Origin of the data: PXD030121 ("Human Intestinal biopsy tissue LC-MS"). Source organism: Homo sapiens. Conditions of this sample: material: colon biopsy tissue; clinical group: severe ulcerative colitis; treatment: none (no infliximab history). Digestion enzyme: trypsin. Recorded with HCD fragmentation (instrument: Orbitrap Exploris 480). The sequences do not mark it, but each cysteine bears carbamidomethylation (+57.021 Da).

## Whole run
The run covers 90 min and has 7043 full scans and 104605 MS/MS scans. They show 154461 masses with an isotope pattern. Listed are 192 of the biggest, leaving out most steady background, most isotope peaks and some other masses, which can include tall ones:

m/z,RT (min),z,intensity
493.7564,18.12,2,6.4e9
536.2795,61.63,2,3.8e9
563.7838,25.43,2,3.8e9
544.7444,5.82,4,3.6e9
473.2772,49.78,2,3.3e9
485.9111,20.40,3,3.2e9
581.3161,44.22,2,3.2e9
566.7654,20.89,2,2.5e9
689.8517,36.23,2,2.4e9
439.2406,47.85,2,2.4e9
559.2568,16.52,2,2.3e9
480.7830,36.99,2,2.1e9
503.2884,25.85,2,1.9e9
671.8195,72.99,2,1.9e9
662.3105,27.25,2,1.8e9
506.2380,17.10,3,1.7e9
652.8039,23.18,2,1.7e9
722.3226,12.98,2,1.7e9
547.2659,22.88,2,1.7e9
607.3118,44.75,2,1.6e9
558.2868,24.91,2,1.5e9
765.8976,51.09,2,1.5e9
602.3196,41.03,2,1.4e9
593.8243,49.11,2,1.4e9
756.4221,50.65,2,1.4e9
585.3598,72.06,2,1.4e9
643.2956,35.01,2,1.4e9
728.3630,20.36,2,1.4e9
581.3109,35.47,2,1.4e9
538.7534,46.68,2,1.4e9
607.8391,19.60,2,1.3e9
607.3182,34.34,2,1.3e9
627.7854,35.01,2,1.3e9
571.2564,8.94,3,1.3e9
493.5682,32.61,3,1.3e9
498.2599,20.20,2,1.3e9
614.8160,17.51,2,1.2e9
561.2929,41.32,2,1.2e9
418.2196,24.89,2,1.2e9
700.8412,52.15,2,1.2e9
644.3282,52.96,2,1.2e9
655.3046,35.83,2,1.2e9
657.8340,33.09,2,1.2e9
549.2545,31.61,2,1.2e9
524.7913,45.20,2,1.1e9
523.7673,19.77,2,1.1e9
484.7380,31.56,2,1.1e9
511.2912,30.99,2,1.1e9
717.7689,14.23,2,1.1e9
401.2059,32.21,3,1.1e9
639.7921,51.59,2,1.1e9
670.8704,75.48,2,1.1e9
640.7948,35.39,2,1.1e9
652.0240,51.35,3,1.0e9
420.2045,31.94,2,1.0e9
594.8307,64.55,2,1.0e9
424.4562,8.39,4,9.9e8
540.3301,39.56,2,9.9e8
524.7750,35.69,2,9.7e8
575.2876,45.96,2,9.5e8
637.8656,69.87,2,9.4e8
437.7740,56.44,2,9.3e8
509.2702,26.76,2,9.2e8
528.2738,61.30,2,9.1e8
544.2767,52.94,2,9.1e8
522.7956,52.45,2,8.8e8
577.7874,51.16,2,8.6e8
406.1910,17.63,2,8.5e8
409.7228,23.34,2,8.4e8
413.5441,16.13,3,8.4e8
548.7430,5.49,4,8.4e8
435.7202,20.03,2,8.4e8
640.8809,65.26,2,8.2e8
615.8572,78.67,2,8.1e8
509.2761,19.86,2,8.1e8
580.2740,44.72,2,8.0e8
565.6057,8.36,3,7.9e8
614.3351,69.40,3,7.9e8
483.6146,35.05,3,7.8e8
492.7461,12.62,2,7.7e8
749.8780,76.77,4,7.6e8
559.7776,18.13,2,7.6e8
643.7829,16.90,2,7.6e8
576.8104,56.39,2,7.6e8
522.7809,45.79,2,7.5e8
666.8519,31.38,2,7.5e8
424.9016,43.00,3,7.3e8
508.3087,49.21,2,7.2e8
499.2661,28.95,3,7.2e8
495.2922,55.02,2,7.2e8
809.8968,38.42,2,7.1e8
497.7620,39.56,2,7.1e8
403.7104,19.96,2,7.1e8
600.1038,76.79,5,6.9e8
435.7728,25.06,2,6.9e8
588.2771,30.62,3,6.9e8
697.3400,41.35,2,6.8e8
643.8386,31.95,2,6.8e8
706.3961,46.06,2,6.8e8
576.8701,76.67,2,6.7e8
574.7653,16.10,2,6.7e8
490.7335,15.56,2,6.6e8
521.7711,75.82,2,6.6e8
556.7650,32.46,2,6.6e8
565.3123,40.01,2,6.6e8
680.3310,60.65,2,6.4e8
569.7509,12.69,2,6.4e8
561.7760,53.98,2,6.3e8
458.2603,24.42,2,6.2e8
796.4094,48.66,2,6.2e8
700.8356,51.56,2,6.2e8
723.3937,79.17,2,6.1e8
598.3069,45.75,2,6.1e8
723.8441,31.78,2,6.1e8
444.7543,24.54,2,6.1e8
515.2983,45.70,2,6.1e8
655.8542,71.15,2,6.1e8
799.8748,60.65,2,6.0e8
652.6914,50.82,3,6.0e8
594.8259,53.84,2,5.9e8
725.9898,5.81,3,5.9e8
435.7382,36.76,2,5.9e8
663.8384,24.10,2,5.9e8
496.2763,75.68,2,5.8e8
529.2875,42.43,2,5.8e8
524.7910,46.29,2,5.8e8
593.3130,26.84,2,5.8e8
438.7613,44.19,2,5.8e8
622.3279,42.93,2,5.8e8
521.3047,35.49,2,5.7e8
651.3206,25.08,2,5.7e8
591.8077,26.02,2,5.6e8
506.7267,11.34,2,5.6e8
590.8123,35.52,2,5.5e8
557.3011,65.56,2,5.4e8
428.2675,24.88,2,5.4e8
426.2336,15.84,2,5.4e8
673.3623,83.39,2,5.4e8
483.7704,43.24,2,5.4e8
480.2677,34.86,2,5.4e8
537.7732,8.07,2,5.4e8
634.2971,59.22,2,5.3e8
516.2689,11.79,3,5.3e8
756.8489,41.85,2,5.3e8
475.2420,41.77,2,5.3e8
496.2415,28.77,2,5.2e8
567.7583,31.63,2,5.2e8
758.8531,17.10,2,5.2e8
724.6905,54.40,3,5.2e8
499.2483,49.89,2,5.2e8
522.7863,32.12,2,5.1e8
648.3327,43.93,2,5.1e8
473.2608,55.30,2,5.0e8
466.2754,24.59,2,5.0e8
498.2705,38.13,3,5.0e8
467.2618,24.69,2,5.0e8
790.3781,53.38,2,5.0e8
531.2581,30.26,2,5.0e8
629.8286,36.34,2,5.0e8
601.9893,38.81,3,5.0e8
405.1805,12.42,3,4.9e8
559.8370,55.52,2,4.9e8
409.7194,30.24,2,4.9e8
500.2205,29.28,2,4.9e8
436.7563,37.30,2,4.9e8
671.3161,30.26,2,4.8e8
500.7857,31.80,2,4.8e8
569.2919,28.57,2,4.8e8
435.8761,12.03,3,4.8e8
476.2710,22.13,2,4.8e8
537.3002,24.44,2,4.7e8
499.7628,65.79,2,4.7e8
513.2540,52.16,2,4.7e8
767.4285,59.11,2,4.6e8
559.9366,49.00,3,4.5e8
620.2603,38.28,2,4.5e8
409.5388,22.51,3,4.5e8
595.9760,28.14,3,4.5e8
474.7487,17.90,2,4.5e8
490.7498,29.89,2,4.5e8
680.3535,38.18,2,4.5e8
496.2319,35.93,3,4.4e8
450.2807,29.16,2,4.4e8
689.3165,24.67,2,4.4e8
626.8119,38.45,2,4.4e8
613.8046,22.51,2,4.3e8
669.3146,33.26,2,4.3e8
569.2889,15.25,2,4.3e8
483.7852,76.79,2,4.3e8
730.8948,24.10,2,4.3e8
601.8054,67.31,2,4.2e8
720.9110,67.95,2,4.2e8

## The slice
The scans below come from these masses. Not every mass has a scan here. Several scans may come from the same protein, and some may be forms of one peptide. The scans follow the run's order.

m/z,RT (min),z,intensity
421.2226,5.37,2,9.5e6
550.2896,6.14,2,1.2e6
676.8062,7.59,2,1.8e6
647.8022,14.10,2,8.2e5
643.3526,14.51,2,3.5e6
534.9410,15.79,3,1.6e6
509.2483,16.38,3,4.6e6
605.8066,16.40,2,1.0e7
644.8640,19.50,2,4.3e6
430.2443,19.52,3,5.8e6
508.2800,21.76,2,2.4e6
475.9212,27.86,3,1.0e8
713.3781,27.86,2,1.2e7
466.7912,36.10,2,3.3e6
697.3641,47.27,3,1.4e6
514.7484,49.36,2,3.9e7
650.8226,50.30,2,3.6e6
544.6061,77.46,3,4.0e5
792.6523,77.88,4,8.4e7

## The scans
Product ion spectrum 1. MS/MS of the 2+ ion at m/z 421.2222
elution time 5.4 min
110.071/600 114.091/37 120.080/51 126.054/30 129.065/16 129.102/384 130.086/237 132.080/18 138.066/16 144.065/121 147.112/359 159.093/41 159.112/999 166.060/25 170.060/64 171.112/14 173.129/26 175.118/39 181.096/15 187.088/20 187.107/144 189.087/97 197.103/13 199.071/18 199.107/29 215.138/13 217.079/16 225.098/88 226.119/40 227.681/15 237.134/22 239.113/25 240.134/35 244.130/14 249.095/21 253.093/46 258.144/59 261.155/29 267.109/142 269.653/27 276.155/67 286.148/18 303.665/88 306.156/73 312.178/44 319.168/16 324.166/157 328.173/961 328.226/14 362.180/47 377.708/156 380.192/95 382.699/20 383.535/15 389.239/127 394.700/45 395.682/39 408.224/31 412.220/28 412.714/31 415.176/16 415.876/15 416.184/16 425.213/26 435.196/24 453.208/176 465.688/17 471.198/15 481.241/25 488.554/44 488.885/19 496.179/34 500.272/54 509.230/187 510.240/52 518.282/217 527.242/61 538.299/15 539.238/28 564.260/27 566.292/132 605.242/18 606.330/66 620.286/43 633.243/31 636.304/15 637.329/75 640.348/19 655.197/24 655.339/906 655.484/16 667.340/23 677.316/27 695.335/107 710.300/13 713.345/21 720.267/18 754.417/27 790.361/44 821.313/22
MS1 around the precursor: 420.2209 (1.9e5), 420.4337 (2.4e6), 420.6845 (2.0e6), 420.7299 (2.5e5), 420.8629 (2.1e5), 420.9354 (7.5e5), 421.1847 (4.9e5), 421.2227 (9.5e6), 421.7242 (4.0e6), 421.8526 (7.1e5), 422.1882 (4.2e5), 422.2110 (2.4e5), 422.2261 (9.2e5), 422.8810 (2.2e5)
Likeliest peptide: SVHELEK
Reliability: 0.99
Labelled peaks: 110.071 immonium H, 129.102 y1-H2O, 130.086 y1-NH3, 147.112 y1, 159.112 a2, 187.107 b2, 237.134 int(VH), 239.113 int(HE-CO), 249.095 int(HE-H2O), 258.144 y2-H2O, 267.109 int(HE), 276.155 y2, 306.156 b3-H2O, 319.168 y5-H2O++, 324.166 b3, 328.173 y5++, 362.180 int(HEL-H2O), 377.708 y6++, 380.192 int(HEL), 389.239 y3, 412.220 precursor-H2O++, 412.714 precursor-NH3++, 425.213 a4, 435.196 b4-H2O, 453.208 b4, 500.272 y4-H2O, 518.282 y4, 538.299 a5, 566.292 b5, 637.329 y5-H2O, 655.339 y5, 667.340 a6, 695.335 b6

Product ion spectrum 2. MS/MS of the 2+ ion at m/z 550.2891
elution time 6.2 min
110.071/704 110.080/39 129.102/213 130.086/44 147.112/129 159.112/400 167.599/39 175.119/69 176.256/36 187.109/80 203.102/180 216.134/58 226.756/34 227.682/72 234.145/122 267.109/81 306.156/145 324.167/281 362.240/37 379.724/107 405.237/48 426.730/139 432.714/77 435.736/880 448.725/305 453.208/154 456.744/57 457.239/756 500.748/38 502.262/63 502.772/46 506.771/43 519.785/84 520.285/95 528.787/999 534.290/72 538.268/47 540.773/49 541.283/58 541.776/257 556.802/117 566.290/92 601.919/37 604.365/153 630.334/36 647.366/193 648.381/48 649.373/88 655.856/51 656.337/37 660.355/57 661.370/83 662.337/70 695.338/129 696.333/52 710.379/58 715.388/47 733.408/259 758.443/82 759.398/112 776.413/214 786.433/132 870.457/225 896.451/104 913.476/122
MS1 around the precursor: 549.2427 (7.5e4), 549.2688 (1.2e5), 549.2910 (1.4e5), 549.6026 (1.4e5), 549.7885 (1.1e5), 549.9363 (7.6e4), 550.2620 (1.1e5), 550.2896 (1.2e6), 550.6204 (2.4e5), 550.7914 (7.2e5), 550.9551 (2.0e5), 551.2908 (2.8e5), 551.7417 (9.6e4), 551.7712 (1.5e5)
Relative to scan 1, the neutral mass is about 258.13 Da heavier. Recurring here: scan 1's b2, b3, b4, b5, b6 and y1. Shifted by that mass, divided by the ion's charge: scan 1's y2 to 534.290 (y4 here), y3 to 647.366 (y5 here), y4 to 776.413 (y6 here), y5 to 913.476 (y7 here), y5++ to 457.239 (y7++ here).
Likeliest peptide: SVHELEK[+43.0058]SK
Reliability: 0.90
Labelled peaks: 110.071 immonium H, 129.102 y1-H2O, 130.086 y1-NH3, 147.112 y1, 159.112 a2, 187.109 b2, 216.134 y2-H2O, 234.145 y2, 267.109 int(HE), 306.156 b3-H2O, 324.167 b3, 448.725 y7-NH3++, 453.208 b4, 457.239 y7++, 506.771 y8++, 534.290 y4, 541.283 precursor-H2O++, 541.776 precursor-NH3++, 566.290 b5, 630.334 y5-NH3, 647.366 y5, 695.338 b6, 759.398 y6-NH3, 776.413 y6, 896.451 y7-NH3, 913.476 y7

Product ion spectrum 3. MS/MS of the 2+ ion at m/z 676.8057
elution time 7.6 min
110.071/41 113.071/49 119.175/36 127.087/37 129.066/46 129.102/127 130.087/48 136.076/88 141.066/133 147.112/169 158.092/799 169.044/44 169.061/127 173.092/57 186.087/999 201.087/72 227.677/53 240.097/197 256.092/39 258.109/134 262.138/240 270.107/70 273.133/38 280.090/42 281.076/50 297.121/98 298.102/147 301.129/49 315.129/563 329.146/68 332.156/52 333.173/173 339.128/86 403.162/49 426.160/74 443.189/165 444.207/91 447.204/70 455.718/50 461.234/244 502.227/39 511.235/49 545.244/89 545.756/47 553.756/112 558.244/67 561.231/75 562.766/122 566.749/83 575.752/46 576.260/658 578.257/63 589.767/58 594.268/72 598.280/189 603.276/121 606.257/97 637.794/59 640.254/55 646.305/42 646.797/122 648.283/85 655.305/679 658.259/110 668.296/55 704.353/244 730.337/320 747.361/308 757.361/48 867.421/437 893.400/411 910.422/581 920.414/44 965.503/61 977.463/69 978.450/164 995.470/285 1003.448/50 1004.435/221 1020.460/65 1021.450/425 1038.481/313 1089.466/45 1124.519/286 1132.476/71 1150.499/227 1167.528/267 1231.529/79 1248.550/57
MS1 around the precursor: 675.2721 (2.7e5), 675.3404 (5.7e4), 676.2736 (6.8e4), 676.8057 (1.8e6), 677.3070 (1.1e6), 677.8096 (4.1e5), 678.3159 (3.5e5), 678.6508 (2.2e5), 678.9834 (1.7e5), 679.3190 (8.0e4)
Likeliest peptide: NAEQYK[+43.0058]DQADK
Reliability: 0.90
Labelled peaks: 129.102 y1-H2O, 130.087 y1-NH3, 136.076 immonium Y, 147.112 y1, 158.092 a2, 169.061 b2-NH3, 173.092 int(AE-CO), 186.087 b2, 201.087 int(AE), 240.097 int(EQ-H2O), 258.109 int(EQ), 262.138 y2, 297.121 b3-H2O, 298.102 b3-NH3, 315.129 b3, 329.146 int(AEQ), 333.173 y3, 426.160 b4-NH3, 443.189 b4, 444.207 y4-NH3, 447.204 y7-NH3++, 455.718 y7++, 461.234 y4, 511.235 y8-NH3++, 558.244 y5-H2O, 575.752 y9-NH3++, 576.260 y5, 578.257 int(QYK[+43.0058]D), 668.296 precursor-NH3++, 730.337 y6-NH3, 747.361 y6, 893.400 y7-NH3, 910.422 y7, 1021.450 y8-NH3, 1038.481 y8, 1150.499 y9-NH3, 1167.528 y9

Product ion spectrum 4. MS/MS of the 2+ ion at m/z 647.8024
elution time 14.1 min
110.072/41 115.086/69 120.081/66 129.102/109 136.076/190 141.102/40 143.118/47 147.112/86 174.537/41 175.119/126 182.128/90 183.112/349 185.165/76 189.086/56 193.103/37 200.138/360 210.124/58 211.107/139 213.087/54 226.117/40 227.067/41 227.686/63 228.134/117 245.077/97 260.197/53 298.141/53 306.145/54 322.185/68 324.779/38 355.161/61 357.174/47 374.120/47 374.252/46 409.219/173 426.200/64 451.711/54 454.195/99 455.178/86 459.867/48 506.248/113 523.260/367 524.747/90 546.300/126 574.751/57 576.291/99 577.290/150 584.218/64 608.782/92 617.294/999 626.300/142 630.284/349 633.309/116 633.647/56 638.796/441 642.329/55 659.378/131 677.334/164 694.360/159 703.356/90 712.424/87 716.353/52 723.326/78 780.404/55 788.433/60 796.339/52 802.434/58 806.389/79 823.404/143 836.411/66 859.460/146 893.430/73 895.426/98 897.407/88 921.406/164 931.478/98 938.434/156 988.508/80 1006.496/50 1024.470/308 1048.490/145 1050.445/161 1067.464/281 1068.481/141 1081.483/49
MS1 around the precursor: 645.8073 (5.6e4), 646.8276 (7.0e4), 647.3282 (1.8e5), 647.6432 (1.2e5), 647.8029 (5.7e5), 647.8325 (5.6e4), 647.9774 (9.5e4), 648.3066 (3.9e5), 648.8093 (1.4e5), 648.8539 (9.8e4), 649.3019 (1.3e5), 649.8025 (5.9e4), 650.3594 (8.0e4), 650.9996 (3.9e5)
Likeliest peptide: QVEDEK[+43.0058]NSFR
Reliability: 0.90
Labelled peaks: 120.081 immonium F, 175.119 y1, 200.138 a2, 210.124 b2-H2O, 211.107 b2-NH3, 228.134 b2, 322.185 y2, 357.174 b3, 374.120 int(EDE), 409.219 y3, 454.195 b4-H2O, 455.178 b4-NH3, 523.260 y4, 584.218 b5-NH3, 638.796 precursor-H2O++, 677.334 y5-NH3, 694.360 y5, 823.404 y6, 921.406 y7-NH3, 938.434 y7, 1050.445 y8-NH3, 1067.464 y8

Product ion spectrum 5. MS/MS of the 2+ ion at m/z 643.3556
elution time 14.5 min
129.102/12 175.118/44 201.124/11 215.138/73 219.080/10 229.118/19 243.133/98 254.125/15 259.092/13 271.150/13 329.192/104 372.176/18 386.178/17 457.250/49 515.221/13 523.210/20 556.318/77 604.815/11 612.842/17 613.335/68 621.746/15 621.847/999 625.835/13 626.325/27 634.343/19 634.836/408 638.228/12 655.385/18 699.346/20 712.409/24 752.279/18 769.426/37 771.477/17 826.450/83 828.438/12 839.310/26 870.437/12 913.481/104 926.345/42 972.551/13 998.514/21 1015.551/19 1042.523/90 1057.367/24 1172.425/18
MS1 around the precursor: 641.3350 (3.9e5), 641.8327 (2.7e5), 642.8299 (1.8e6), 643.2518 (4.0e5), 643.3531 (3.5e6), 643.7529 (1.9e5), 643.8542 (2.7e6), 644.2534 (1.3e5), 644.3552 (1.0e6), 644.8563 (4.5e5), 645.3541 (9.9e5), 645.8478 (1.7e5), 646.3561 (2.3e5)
Likeliest peptide: NRDEAIK[+43.0058]QLR
Reliability: 0.40
Labelled peaks: 175.118 y1, 254.125 b2-NH3, 271.150 b2, 386.178 b3, 515.221 b4, 634.343 precursor-H2O++, 634.836 precursor-NH3++, 699.346 b6, 771.477 y6, 870.437 b7, 998.514 b8, 1015.551 y8

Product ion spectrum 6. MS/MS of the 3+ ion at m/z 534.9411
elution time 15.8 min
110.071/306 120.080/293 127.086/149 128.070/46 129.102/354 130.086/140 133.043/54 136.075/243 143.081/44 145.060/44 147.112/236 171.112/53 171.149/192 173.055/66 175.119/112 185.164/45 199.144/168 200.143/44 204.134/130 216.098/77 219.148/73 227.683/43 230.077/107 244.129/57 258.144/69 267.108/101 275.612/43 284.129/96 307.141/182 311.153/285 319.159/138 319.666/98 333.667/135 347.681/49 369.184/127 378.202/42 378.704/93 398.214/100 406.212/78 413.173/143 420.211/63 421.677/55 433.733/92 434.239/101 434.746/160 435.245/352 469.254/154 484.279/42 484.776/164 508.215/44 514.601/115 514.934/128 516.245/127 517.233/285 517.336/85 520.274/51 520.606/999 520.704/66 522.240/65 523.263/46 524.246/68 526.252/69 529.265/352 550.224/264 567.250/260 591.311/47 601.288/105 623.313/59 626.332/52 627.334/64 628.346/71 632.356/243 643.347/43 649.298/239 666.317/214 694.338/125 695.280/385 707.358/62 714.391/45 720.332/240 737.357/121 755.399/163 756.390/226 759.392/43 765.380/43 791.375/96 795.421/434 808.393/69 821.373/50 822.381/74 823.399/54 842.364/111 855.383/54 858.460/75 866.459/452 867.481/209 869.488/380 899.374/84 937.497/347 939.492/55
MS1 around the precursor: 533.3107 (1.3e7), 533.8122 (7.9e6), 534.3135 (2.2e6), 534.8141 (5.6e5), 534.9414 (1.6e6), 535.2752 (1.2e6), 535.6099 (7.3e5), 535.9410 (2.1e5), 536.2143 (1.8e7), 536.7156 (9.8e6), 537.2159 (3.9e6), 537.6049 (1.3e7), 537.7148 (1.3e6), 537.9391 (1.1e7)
Likeliest peptide: HEEK[+43.0058]VAAYDKLEK
Reliability: 0.90
Labelled peaks: 110.071 immonium H, 129.102 y1-H2O, 130.086 y1-NH3, 136.075 immonium Y, 147.112 y1, 258.144 y2-H2O, 267.108 b2, 275.612 b4-NH3++, 284.129 b4++, 333.667 b5++, 369.184 b6++, 398.214 y6++, 433.733 y7++, 434.239 y7++ M+1, 469.254 y8++, 517.336 y4, 520.274 int(YDKL), 529.265 precursor-NH3+++, 550.224 b4-NH3, 567.250 b4, 632.356 y5, 649.298 b5-NH3, 666.317 b5, 720.332 b6-NH3, 737.357 b6, 795.421 y6, 808.393 b7, 866.459 y7, 937.497 y8

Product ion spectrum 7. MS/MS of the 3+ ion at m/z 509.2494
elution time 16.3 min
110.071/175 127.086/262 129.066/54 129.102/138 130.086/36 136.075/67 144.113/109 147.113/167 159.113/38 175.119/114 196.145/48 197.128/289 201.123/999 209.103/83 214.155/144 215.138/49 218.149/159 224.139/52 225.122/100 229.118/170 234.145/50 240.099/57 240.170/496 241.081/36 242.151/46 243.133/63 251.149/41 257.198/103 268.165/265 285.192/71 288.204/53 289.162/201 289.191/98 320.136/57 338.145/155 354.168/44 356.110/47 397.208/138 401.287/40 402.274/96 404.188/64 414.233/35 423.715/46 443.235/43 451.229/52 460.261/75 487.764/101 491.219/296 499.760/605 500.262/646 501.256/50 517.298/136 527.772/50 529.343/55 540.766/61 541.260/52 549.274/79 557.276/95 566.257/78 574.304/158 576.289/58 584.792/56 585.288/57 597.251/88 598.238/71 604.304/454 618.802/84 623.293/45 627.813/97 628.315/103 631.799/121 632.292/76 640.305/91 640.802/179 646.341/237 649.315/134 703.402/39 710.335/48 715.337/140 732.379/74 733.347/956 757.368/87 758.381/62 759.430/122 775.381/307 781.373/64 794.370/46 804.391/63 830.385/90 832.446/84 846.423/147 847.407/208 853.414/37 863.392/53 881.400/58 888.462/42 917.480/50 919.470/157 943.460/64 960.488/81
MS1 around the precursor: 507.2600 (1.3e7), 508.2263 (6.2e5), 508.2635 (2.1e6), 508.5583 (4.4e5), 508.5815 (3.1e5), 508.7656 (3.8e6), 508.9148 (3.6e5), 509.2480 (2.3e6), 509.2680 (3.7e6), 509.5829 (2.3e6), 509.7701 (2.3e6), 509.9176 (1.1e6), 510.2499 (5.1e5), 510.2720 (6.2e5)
Likeliest peptide: DLEAHIDSANK[+43.0058]NR
Reliability: 0.90
Labelled peaks: 110.071 immonium H, 175.119 y1, 201.123 a2, 229.118 b2, 289.162 y2, 320.136 int(EAH-H2O), 338.145 int(EAH), 443.235 y3-NH3, 451.229 int(LEAH), 460.261 y3, 540.766 y9-NH3++, 549.274 y9++, 557.276 y4-NH3, 566.257 b5, 574.304 y4, 576.289 y10-NH3++, 584.792 y10++, 628.315 y5-NH3, 640.305 y11-H2O++, 640.802 y11-NH3++, 649.315 y11++, 732.379 y6, 794.370 b7, 830.385 y7-NH3, 847.407 y7, 863.392 b8-H2O, 881.400 b8, 943.460 y8-NH3, 960.488 y8

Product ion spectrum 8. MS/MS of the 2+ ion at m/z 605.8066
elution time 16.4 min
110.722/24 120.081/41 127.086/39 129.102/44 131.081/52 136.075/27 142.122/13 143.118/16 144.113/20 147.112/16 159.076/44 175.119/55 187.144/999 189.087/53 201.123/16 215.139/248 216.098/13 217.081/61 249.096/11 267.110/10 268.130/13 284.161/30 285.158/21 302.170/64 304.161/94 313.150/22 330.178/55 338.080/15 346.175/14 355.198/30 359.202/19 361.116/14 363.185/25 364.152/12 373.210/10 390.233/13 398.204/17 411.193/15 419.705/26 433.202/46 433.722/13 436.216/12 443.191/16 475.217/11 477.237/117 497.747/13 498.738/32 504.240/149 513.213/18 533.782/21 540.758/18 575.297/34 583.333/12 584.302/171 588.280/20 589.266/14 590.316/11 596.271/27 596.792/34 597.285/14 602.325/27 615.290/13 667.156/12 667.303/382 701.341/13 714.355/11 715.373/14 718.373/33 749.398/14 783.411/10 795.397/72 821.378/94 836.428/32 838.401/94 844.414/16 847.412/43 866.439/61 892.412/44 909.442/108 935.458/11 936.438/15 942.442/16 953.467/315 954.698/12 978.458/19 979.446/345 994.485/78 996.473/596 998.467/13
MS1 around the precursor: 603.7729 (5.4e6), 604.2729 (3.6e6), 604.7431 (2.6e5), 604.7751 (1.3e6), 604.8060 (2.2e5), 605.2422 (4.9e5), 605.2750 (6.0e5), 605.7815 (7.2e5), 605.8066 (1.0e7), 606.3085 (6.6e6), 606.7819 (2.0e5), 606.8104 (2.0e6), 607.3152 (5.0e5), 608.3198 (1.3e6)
Likeliest peptide: TISAK[+43.0058]YAEER
Reliability: 0.90
Labelled peaks: 131.081 int(SA-CO), 136.075 immonium Y, 159.076 int(SA), 175.119 y1, 187.144 a2, 201.123 int(IS), 215.139 b2, 284.161 b3-H2O, 302.170 b3, 304.161 y2, 330.178 int(SAK[+43.0058]), 355.198 b4-H2O, 364.152 int(YAE), 373.210 b4, 411.193 y6-NH3++, 419.705 y6++, 433.202 y3, 498.738 y8++, 504.240 y4, 667.303 y5, 821.378 y6-NH3, 838.401 y6, 892.412 y7-NH3, 909.442 y7, 978.458 y8-H2O, 979.446 y8-NH3, 996.473 y8

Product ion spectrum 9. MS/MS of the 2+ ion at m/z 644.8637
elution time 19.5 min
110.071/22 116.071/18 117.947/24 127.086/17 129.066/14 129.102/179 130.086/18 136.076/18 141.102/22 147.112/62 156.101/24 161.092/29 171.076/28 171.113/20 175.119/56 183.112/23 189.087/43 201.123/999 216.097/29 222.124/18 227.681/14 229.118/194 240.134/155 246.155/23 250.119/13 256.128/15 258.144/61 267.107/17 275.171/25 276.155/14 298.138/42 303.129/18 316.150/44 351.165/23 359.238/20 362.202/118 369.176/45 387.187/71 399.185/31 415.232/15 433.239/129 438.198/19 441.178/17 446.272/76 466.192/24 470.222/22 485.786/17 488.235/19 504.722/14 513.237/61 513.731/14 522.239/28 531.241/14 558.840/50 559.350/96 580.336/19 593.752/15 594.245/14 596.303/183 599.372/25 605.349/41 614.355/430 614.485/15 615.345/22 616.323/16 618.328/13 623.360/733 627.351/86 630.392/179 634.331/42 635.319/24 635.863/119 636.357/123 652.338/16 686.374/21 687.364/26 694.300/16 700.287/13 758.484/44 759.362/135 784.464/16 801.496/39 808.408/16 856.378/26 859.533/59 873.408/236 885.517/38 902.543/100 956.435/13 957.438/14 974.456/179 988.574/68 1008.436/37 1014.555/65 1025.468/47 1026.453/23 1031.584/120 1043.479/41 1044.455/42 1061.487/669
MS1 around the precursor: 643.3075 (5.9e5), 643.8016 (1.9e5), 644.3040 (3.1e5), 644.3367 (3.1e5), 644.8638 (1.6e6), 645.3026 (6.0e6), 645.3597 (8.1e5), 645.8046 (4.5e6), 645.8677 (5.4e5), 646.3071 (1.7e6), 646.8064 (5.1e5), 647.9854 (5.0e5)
Likeliest peptide: EKETK[+43.0058]ALSLAR
Reliability: 0.90
Labelled peaks: 175.119 y1, 240.134 b2-H2O, 246.155 y2, 258.144 b2, 359.238 y3, 369.176 b3-H2O, 387.187 b3, 446.272 y4, 470.222 b4-H2O, 488.235 b4, 559.350 y5, 580.336 y10++, 630.392 y6, 635.863 precursor-H2O++, 636.357 precursor-NH3++, 784.464 y7-NH3, 801.496 y7, 885.517 y8-NH3, 902.543 y8, 1014.555 y9-NH3, 1031.584 y9

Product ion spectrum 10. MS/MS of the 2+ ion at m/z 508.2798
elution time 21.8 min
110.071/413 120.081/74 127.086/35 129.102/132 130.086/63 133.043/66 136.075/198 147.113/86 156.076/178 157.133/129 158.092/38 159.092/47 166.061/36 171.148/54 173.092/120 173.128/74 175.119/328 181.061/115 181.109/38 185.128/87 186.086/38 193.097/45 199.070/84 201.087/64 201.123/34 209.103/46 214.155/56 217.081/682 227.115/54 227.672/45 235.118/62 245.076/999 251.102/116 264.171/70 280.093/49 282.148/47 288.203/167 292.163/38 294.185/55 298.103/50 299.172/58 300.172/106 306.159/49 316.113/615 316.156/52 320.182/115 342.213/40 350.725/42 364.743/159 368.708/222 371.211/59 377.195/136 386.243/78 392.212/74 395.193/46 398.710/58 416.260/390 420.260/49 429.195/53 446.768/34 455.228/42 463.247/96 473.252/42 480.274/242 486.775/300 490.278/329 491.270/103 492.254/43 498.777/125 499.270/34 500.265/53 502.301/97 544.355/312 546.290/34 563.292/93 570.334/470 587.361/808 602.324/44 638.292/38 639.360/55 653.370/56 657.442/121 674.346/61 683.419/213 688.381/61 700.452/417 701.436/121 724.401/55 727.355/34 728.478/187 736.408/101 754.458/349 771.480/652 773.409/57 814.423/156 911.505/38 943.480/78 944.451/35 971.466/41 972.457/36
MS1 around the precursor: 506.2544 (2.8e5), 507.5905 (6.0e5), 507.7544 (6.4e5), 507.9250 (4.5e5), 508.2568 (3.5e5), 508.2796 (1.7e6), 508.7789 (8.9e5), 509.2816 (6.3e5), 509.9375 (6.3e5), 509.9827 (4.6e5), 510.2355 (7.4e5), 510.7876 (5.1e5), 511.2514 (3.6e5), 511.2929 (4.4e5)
Likeliest peptide: DEAIK[+43.0058]QLR
Reliability: 0.90
Labelled peaks: 157.133 int(AI-CO), 158.092 y1-NH3, 173.092 int(EA-CO), 175.119 y1, 185.128 int(AI), 201.087 int(EA), 217.081 a2, 245.076 b2, 288.203 y2, 294.185 y4++, 298.103 b3-H2O, 316.113 b3, 342.213 y5-NH3++, 350.725 y5++, 386.243 y6++, 416.260 y3, 429.195 b4, 499.270 precursor-H2O++, 570.334 y4-NH3, 587.361 y4, 683.419 y5-NH3, 700.452 y5, 754.458 y6-NH3, 771.480 y6

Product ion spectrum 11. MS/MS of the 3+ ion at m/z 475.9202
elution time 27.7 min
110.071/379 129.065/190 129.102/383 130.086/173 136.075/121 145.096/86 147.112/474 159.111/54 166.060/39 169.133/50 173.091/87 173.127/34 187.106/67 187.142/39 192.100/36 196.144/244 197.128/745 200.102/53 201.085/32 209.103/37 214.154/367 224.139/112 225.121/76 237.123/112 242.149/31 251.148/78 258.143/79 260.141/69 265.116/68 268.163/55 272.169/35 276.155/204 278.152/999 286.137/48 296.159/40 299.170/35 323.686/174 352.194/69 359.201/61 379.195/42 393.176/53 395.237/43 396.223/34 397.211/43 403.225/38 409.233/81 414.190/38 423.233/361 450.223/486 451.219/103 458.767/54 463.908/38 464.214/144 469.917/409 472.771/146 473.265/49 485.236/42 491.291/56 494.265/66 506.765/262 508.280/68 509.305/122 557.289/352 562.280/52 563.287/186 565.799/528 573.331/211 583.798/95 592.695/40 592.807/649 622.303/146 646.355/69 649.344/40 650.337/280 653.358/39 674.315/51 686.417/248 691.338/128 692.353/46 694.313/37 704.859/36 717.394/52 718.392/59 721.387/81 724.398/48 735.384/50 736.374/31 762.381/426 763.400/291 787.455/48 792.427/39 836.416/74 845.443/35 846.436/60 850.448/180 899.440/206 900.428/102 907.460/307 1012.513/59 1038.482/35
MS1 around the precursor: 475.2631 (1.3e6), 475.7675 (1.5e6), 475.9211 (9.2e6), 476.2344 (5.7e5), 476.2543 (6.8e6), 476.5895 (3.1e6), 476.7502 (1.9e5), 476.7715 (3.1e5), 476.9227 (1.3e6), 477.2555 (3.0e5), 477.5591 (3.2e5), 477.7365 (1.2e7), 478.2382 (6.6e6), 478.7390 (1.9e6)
Likeliest peptide: QIATLHAQVADMK
Reliability: 0.99
Labelled peaks: 110.071 immonium H, 129.102 y1-H2O, 130.086 y1-NH3, 145.096 int(AT-CO), 147.112 y1, 173.091 int(AT), 200.102 int(AQ), 209.103 int(HA), 214.154 a2, 224.139 b2-H2O, 225.121 b2-NH3, 242.149 b2, 251.148 int(LH), 260.141 y2-H2O, 278.152 y2, 286.137 int(VAD), 296.159 b3-NH3, 299.170 int(AQV), 323.686 b6-H2O++, 352.194 int(TLH), 359.201 b7-H2O++, 393.176 y3, 396.223 b4-H2O, 397.211 b4-NH3, 423.233 b8-H2O++, 450.223 y8++, 464.214 y4, 469.917 precursor-H2O+++, 472.771 b9-H2O++, 473.265 b9-NH3++, 506.765 y9++, 508.280 b10-H2O++, 509.305 b5-H2O, 557.289 y10++, 563.287 y5, 565.799 b11-H2O++, 583.798 y11-H2O++, 592.807 y11++, 649.344 y12++, 674.315 y6-NH3, 691.338 y6, 717.394 b7-H2O, 718.392 b7-NH3, 762.381 y7, 846.436 b8-NH3, 899.440 y8, 1012.513 y9

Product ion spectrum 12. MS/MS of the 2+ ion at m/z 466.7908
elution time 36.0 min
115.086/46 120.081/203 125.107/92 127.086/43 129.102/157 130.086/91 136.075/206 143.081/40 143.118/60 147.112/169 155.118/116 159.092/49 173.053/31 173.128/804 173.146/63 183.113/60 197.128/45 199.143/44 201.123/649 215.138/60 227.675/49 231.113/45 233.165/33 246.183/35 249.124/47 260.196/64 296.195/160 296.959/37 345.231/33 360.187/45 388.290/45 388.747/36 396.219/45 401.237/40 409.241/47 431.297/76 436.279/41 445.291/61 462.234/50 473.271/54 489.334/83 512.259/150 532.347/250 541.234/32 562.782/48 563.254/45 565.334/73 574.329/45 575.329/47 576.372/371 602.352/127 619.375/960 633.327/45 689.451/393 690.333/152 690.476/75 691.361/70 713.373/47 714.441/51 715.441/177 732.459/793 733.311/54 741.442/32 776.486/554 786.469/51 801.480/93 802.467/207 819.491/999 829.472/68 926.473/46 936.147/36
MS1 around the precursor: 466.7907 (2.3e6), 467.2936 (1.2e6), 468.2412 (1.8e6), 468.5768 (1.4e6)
Likeliest peptide: LSLSTK[+43.0058]LK
Reliability: 0.90
Labelled peaks: 129.102 y1-H2O, 130.086 y1-NH3, 147.112 y1, 173.128 a2, 183.113 b2-H2O, 201.123 b2, 260.196 y2, 296.195 b3-H2O, 360.187 int(STK[+43.0058]), 401.237 b4, 431.297 y3, 473.271 int(LSTK[+43.0058]), 532.347 y4, 602.352 y5-NH3, 619.375 y5, 732.459 y6, 786.469 b7, 801.480 y7-H2O, 802.467 y7-NH3, 819.491 y7

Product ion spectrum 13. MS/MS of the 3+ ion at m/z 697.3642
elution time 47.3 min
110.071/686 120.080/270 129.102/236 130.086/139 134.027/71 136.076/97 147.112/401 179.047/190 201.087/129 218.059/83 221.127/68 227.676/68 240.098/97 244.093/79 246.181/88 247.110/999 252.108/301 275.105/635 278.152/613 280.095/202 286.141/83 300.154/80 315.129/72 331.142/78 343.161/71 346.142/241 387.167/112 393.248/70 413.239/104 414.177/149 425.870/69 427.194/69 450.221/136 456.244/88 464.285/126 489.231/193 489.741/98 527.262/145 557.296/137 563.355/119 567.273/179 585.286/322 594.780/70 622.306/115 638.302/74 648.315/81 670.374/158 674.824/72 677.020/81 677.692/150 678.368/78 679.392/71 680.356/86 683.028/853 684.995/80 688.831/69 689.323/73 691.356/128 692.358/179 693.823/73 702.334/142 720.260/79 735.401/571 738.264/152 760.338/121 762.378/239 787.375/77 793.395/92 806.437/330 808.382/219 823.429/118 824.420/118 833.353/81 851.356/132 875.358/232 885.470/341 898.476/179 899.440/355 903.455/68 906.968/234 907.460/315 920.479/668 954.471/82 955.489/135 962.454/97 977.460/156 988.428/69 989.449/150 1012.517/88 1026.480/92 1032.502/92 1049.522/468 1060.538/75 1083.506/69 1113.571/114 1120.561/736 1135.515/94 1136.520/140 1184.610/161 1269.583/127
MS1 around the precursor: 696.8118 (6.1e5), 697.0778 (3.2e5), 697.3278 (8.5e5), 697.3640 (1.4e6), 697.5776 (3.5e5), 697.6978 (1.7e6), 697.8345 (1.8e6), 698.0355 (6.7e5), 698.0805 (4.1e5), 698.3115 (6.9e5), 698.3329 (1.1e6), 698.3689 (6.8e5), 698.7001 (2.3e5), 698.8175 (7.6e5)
Compared with scan 11, the neutral mass is about 664.33 Da heavier. Recurring here: that scan's y1, y2, y7, y8, y8++, y9 and y10++.
Likeliest peptide: HNLEK[+43.0058]QIATLHAQVADMK
Reliability: 0.80
Labelled peaks: 110.071 immonium H, 129.102 y1-H2O, 130.086 y1-NH3, 147.112 y1, 252.108 b2, 278.152 y2, 286.141 int(VAD), 450.221 y8++, 557.296 y10++, 648.315 b5-NH3, 762.378 y7, 793.395 b6, 899.440 y8, 906.968 b16++, 1012.517 y9, 1060.538 b9-H2O, 1113.571 y10, 1184.610 y11

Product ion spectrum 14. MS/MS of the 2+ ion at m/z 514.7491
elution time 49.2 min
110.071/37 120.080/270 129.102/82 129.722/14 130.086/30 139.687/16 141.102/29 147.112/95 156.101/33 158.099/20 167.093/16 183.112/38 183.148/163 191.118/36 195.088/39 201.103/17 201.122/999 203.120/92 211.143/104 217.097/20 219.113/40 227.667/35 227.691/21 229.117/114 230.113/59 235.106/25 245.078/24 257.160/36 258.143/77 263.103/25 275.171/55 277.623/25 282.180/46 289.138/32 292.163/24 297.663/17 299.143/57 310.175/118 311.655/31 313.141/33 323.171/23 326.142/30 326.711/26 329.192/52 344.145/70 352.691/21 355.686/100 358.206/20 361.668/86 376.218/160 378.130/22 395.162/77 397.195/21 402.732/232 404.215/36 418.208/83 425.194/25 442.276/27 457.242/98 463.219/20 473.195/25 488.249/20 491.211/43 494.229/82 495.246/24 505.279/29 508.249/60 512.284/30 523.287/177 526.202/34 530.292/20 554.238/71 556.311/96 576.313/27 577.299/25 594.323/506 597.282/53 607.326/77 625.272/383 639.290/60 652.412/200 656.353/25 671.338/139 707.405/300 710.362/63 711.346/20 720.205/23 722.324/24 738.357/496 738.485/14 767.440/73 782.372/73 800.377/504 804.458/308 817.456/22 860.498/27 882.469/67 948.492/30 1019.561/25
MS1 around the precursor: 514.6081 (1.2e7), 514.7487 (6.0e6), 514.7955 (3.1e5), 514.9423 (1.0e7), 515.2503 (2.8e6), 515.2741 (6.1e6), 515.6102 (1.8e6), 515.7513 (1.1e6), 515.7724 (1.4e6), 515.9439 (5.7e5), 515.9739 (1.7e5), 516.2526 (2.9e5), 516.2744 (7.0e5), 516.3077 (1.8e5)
Likeliest peptide: DIEDVFYK
Reliability: 0.99
Labelled peaks: 120.080 immonium F, 129.102 y1-H2O, 130.086 y1-NH3, 147.112 y1, 201.122 a2, 229.117 b2, 292.163 y2-H2O, 310.175 y2, 344.145 int(EDV), 457.242 y3, 491.211 int(EDVF), 554.238 b5-H2O, 556.311 y4, 671.338 y5, 782.372 y6-H2O, 800.377 y6

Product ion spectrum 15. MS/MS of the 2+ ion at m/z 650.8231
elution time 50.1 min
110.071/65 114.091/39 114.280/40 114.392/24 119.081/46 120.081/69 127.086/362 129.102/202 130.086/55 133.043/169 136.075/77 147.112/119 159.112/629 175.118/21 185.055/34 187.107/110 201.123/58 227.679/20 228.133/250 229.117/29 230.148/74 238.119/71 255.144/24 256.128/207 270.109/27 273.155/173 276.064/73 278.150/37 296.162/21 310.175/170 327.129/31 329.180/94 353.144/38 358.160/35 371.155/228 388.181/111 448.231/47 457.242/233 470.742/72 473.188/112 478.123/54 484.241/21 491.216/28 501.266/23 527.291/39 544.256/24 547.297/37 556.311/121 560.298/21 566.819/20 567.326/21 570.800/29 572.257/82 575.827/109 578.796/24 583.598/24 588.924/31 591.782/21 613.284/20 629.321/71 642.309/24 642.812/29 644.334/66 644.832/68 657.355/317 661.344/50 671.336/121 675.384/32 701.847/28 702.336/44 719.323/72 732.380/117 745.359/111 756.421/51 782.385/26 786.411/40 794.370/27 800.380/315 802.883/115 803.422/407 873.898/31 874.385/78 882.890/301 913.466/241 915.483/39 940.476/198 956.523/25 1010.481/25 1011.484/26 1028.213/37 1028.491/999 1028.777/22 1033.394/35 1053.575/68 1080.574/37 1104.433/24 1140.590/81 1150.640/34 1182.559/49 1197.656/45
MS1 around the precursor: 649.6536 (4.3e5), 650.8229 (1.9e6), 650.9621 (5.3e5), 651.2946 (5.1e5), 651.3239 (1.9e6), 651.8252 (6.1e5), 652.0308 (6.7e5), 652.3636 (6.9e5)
Compared with scan 14, this peptide measures about 272.15 Da heavier. Shared peaks include scan 14's y1, y2, y3, y4, y5 and y6. Moved by the same mass: that scan's b2 to 501.266 (b4 here).
Likeliest peptide: TK[+43.0058]DIEDVFYK
Reliability: 0.90
Labelled peaks: 120.081 immonium F, 129.102 y1-H2O, 130.086 y1-NH3, 136.075 immonium Y, 147.112 y1, 255.144 b2-H2O, 256.128 b2-NH3, 273.155 b2, 310.175 y2, 358.160 int(DIE), 371.155 b3-NH3, 388.181 b3, 448.231 y7-H2O++, 457.242 y3, 473.188 int(DIED), 484.241 b4-NH3, 501.266 b4, 556.311 y4, 591.782 y9-NH3++, 613.284 b5-NH3, 642.309 precursor-NH3++, 642.812 precursor-NH3++ M+1, 671.336 y5, 800.380 y6, 913.466 y7, 1010.481 y8-H2O, 1011.484 y8-H2O M+1, 1028.491 y8, 1182.559 y9-NH3

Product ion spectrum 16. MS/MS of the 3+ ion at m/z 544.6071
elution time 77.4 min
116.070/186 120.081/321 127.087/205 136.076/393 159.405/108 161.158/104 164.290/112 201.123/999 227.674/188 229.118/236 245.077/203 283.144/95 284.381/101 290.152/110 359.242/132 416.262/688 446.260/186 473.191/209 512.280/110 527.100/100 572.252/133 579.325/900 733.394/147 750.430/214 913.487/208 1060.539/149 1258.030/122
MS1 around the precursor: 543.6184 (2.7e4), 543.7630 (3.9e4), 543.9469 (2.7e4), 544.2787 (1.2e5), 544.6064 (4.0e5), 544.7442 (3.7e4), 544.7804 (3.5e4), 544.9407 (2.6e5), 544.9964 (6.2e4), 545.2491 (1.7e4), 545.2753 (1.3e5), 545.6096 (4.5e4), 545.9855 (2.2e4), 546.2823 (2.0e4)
Compared with scan 14, this peptide measures about 603.32 Da heavier. Shared peaks include scan 14's b2. Shifted by that mass: scan 14's y1 to 750.430 (y6 here), y2 to 913.487 (y7 here), y3 to 1060.539 (y8 here).
Likeliest peptide: DIEDVFYK[+43.0058]YGAIR
Reliability: 0.90
Labelled peaks: 120.081 immonium F, 136.076 immonium Y, 201.123 a2, 229.118 b2, 245.077 int(ED), 359.242 y3, 416.262 y4, 473.191 b4, 572.252 b5, 579.325 y5, 733.394 y6-NH3, 750.430 y6, 913.487 y7, 1060.539 y8

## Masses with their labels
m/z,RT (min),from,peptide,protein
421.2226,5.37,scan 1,SVHELEK,MYH9
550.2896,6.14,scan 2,SVHELEK[+43.0058]SK,MYH9
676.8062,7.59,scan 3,NAEQYK[+43.0058]DQADK,MYH9
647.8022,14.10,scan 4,QVEDEK[+43.0058]NSFR,MYH9
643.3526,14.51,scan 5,NRDEAIK[+43.0058]QLR (only a guess),"MYH9, if the peptide is right"
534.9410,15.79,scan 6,HEEK[+43.0058]VAAYDKLEK,MYH9
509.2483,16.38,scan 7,DLEAHIDSANK[+43.0058]NR,MYH9
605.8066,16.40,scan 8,TISAK[+43.0058]YAEER,MYH9
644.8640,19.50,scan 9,EKETK[+43.0058]ALSLAR,MYH9 (or a close relative)
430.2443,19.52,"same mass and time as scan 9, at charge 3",EKETK[+43.0058]ALSLAR,MYH9 (or a close relative)
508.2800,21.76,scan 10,DEAIK[+43.0058]QLR,MYH9
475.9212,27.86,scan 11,QIATLHAQVADMK,MYH9
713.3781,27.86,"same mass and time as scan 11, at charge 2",QIATLHAQVADMK,MYH9
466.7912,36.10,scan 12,LSLSTK[+43.0058]LK,MYH9
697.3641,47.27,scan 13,HNLEK[+43.0058]QIATLHAQVADMK (uncertain),"MYH9, if the peptide is right"
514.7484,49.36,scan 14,DIEDVFYK,SRSF1
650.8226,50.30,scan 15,TK[+43.0058]DIEDVFYK,SRSF1
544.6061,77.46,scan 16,DIEDVFYK[+43.0058]YGAIR,SRSF1
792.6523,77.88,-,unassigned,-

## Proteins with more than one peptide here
- Scans 1, 2, 3, 4, 6, 7, 8, 9, 10, 11 and 12: 11 peptides of Myosin-9 (MYH9, P35579). These scans cover residues 1325-1342, 1358-1370, 1401-1413, 1455-1464, 1473-1483, 1519-1527, 1621-1641 and 1857-1867 of its 1960 residues. 1 of the peptides could also come from a close relative. Scans 5 and 13 may belong here too.
- Scans 14, 15 and 16: 3 peptides of Serine/arginine-rich splicing factor 1 (SRSF1, Q07955). These scans cover residues 29-43 of its 248 residues.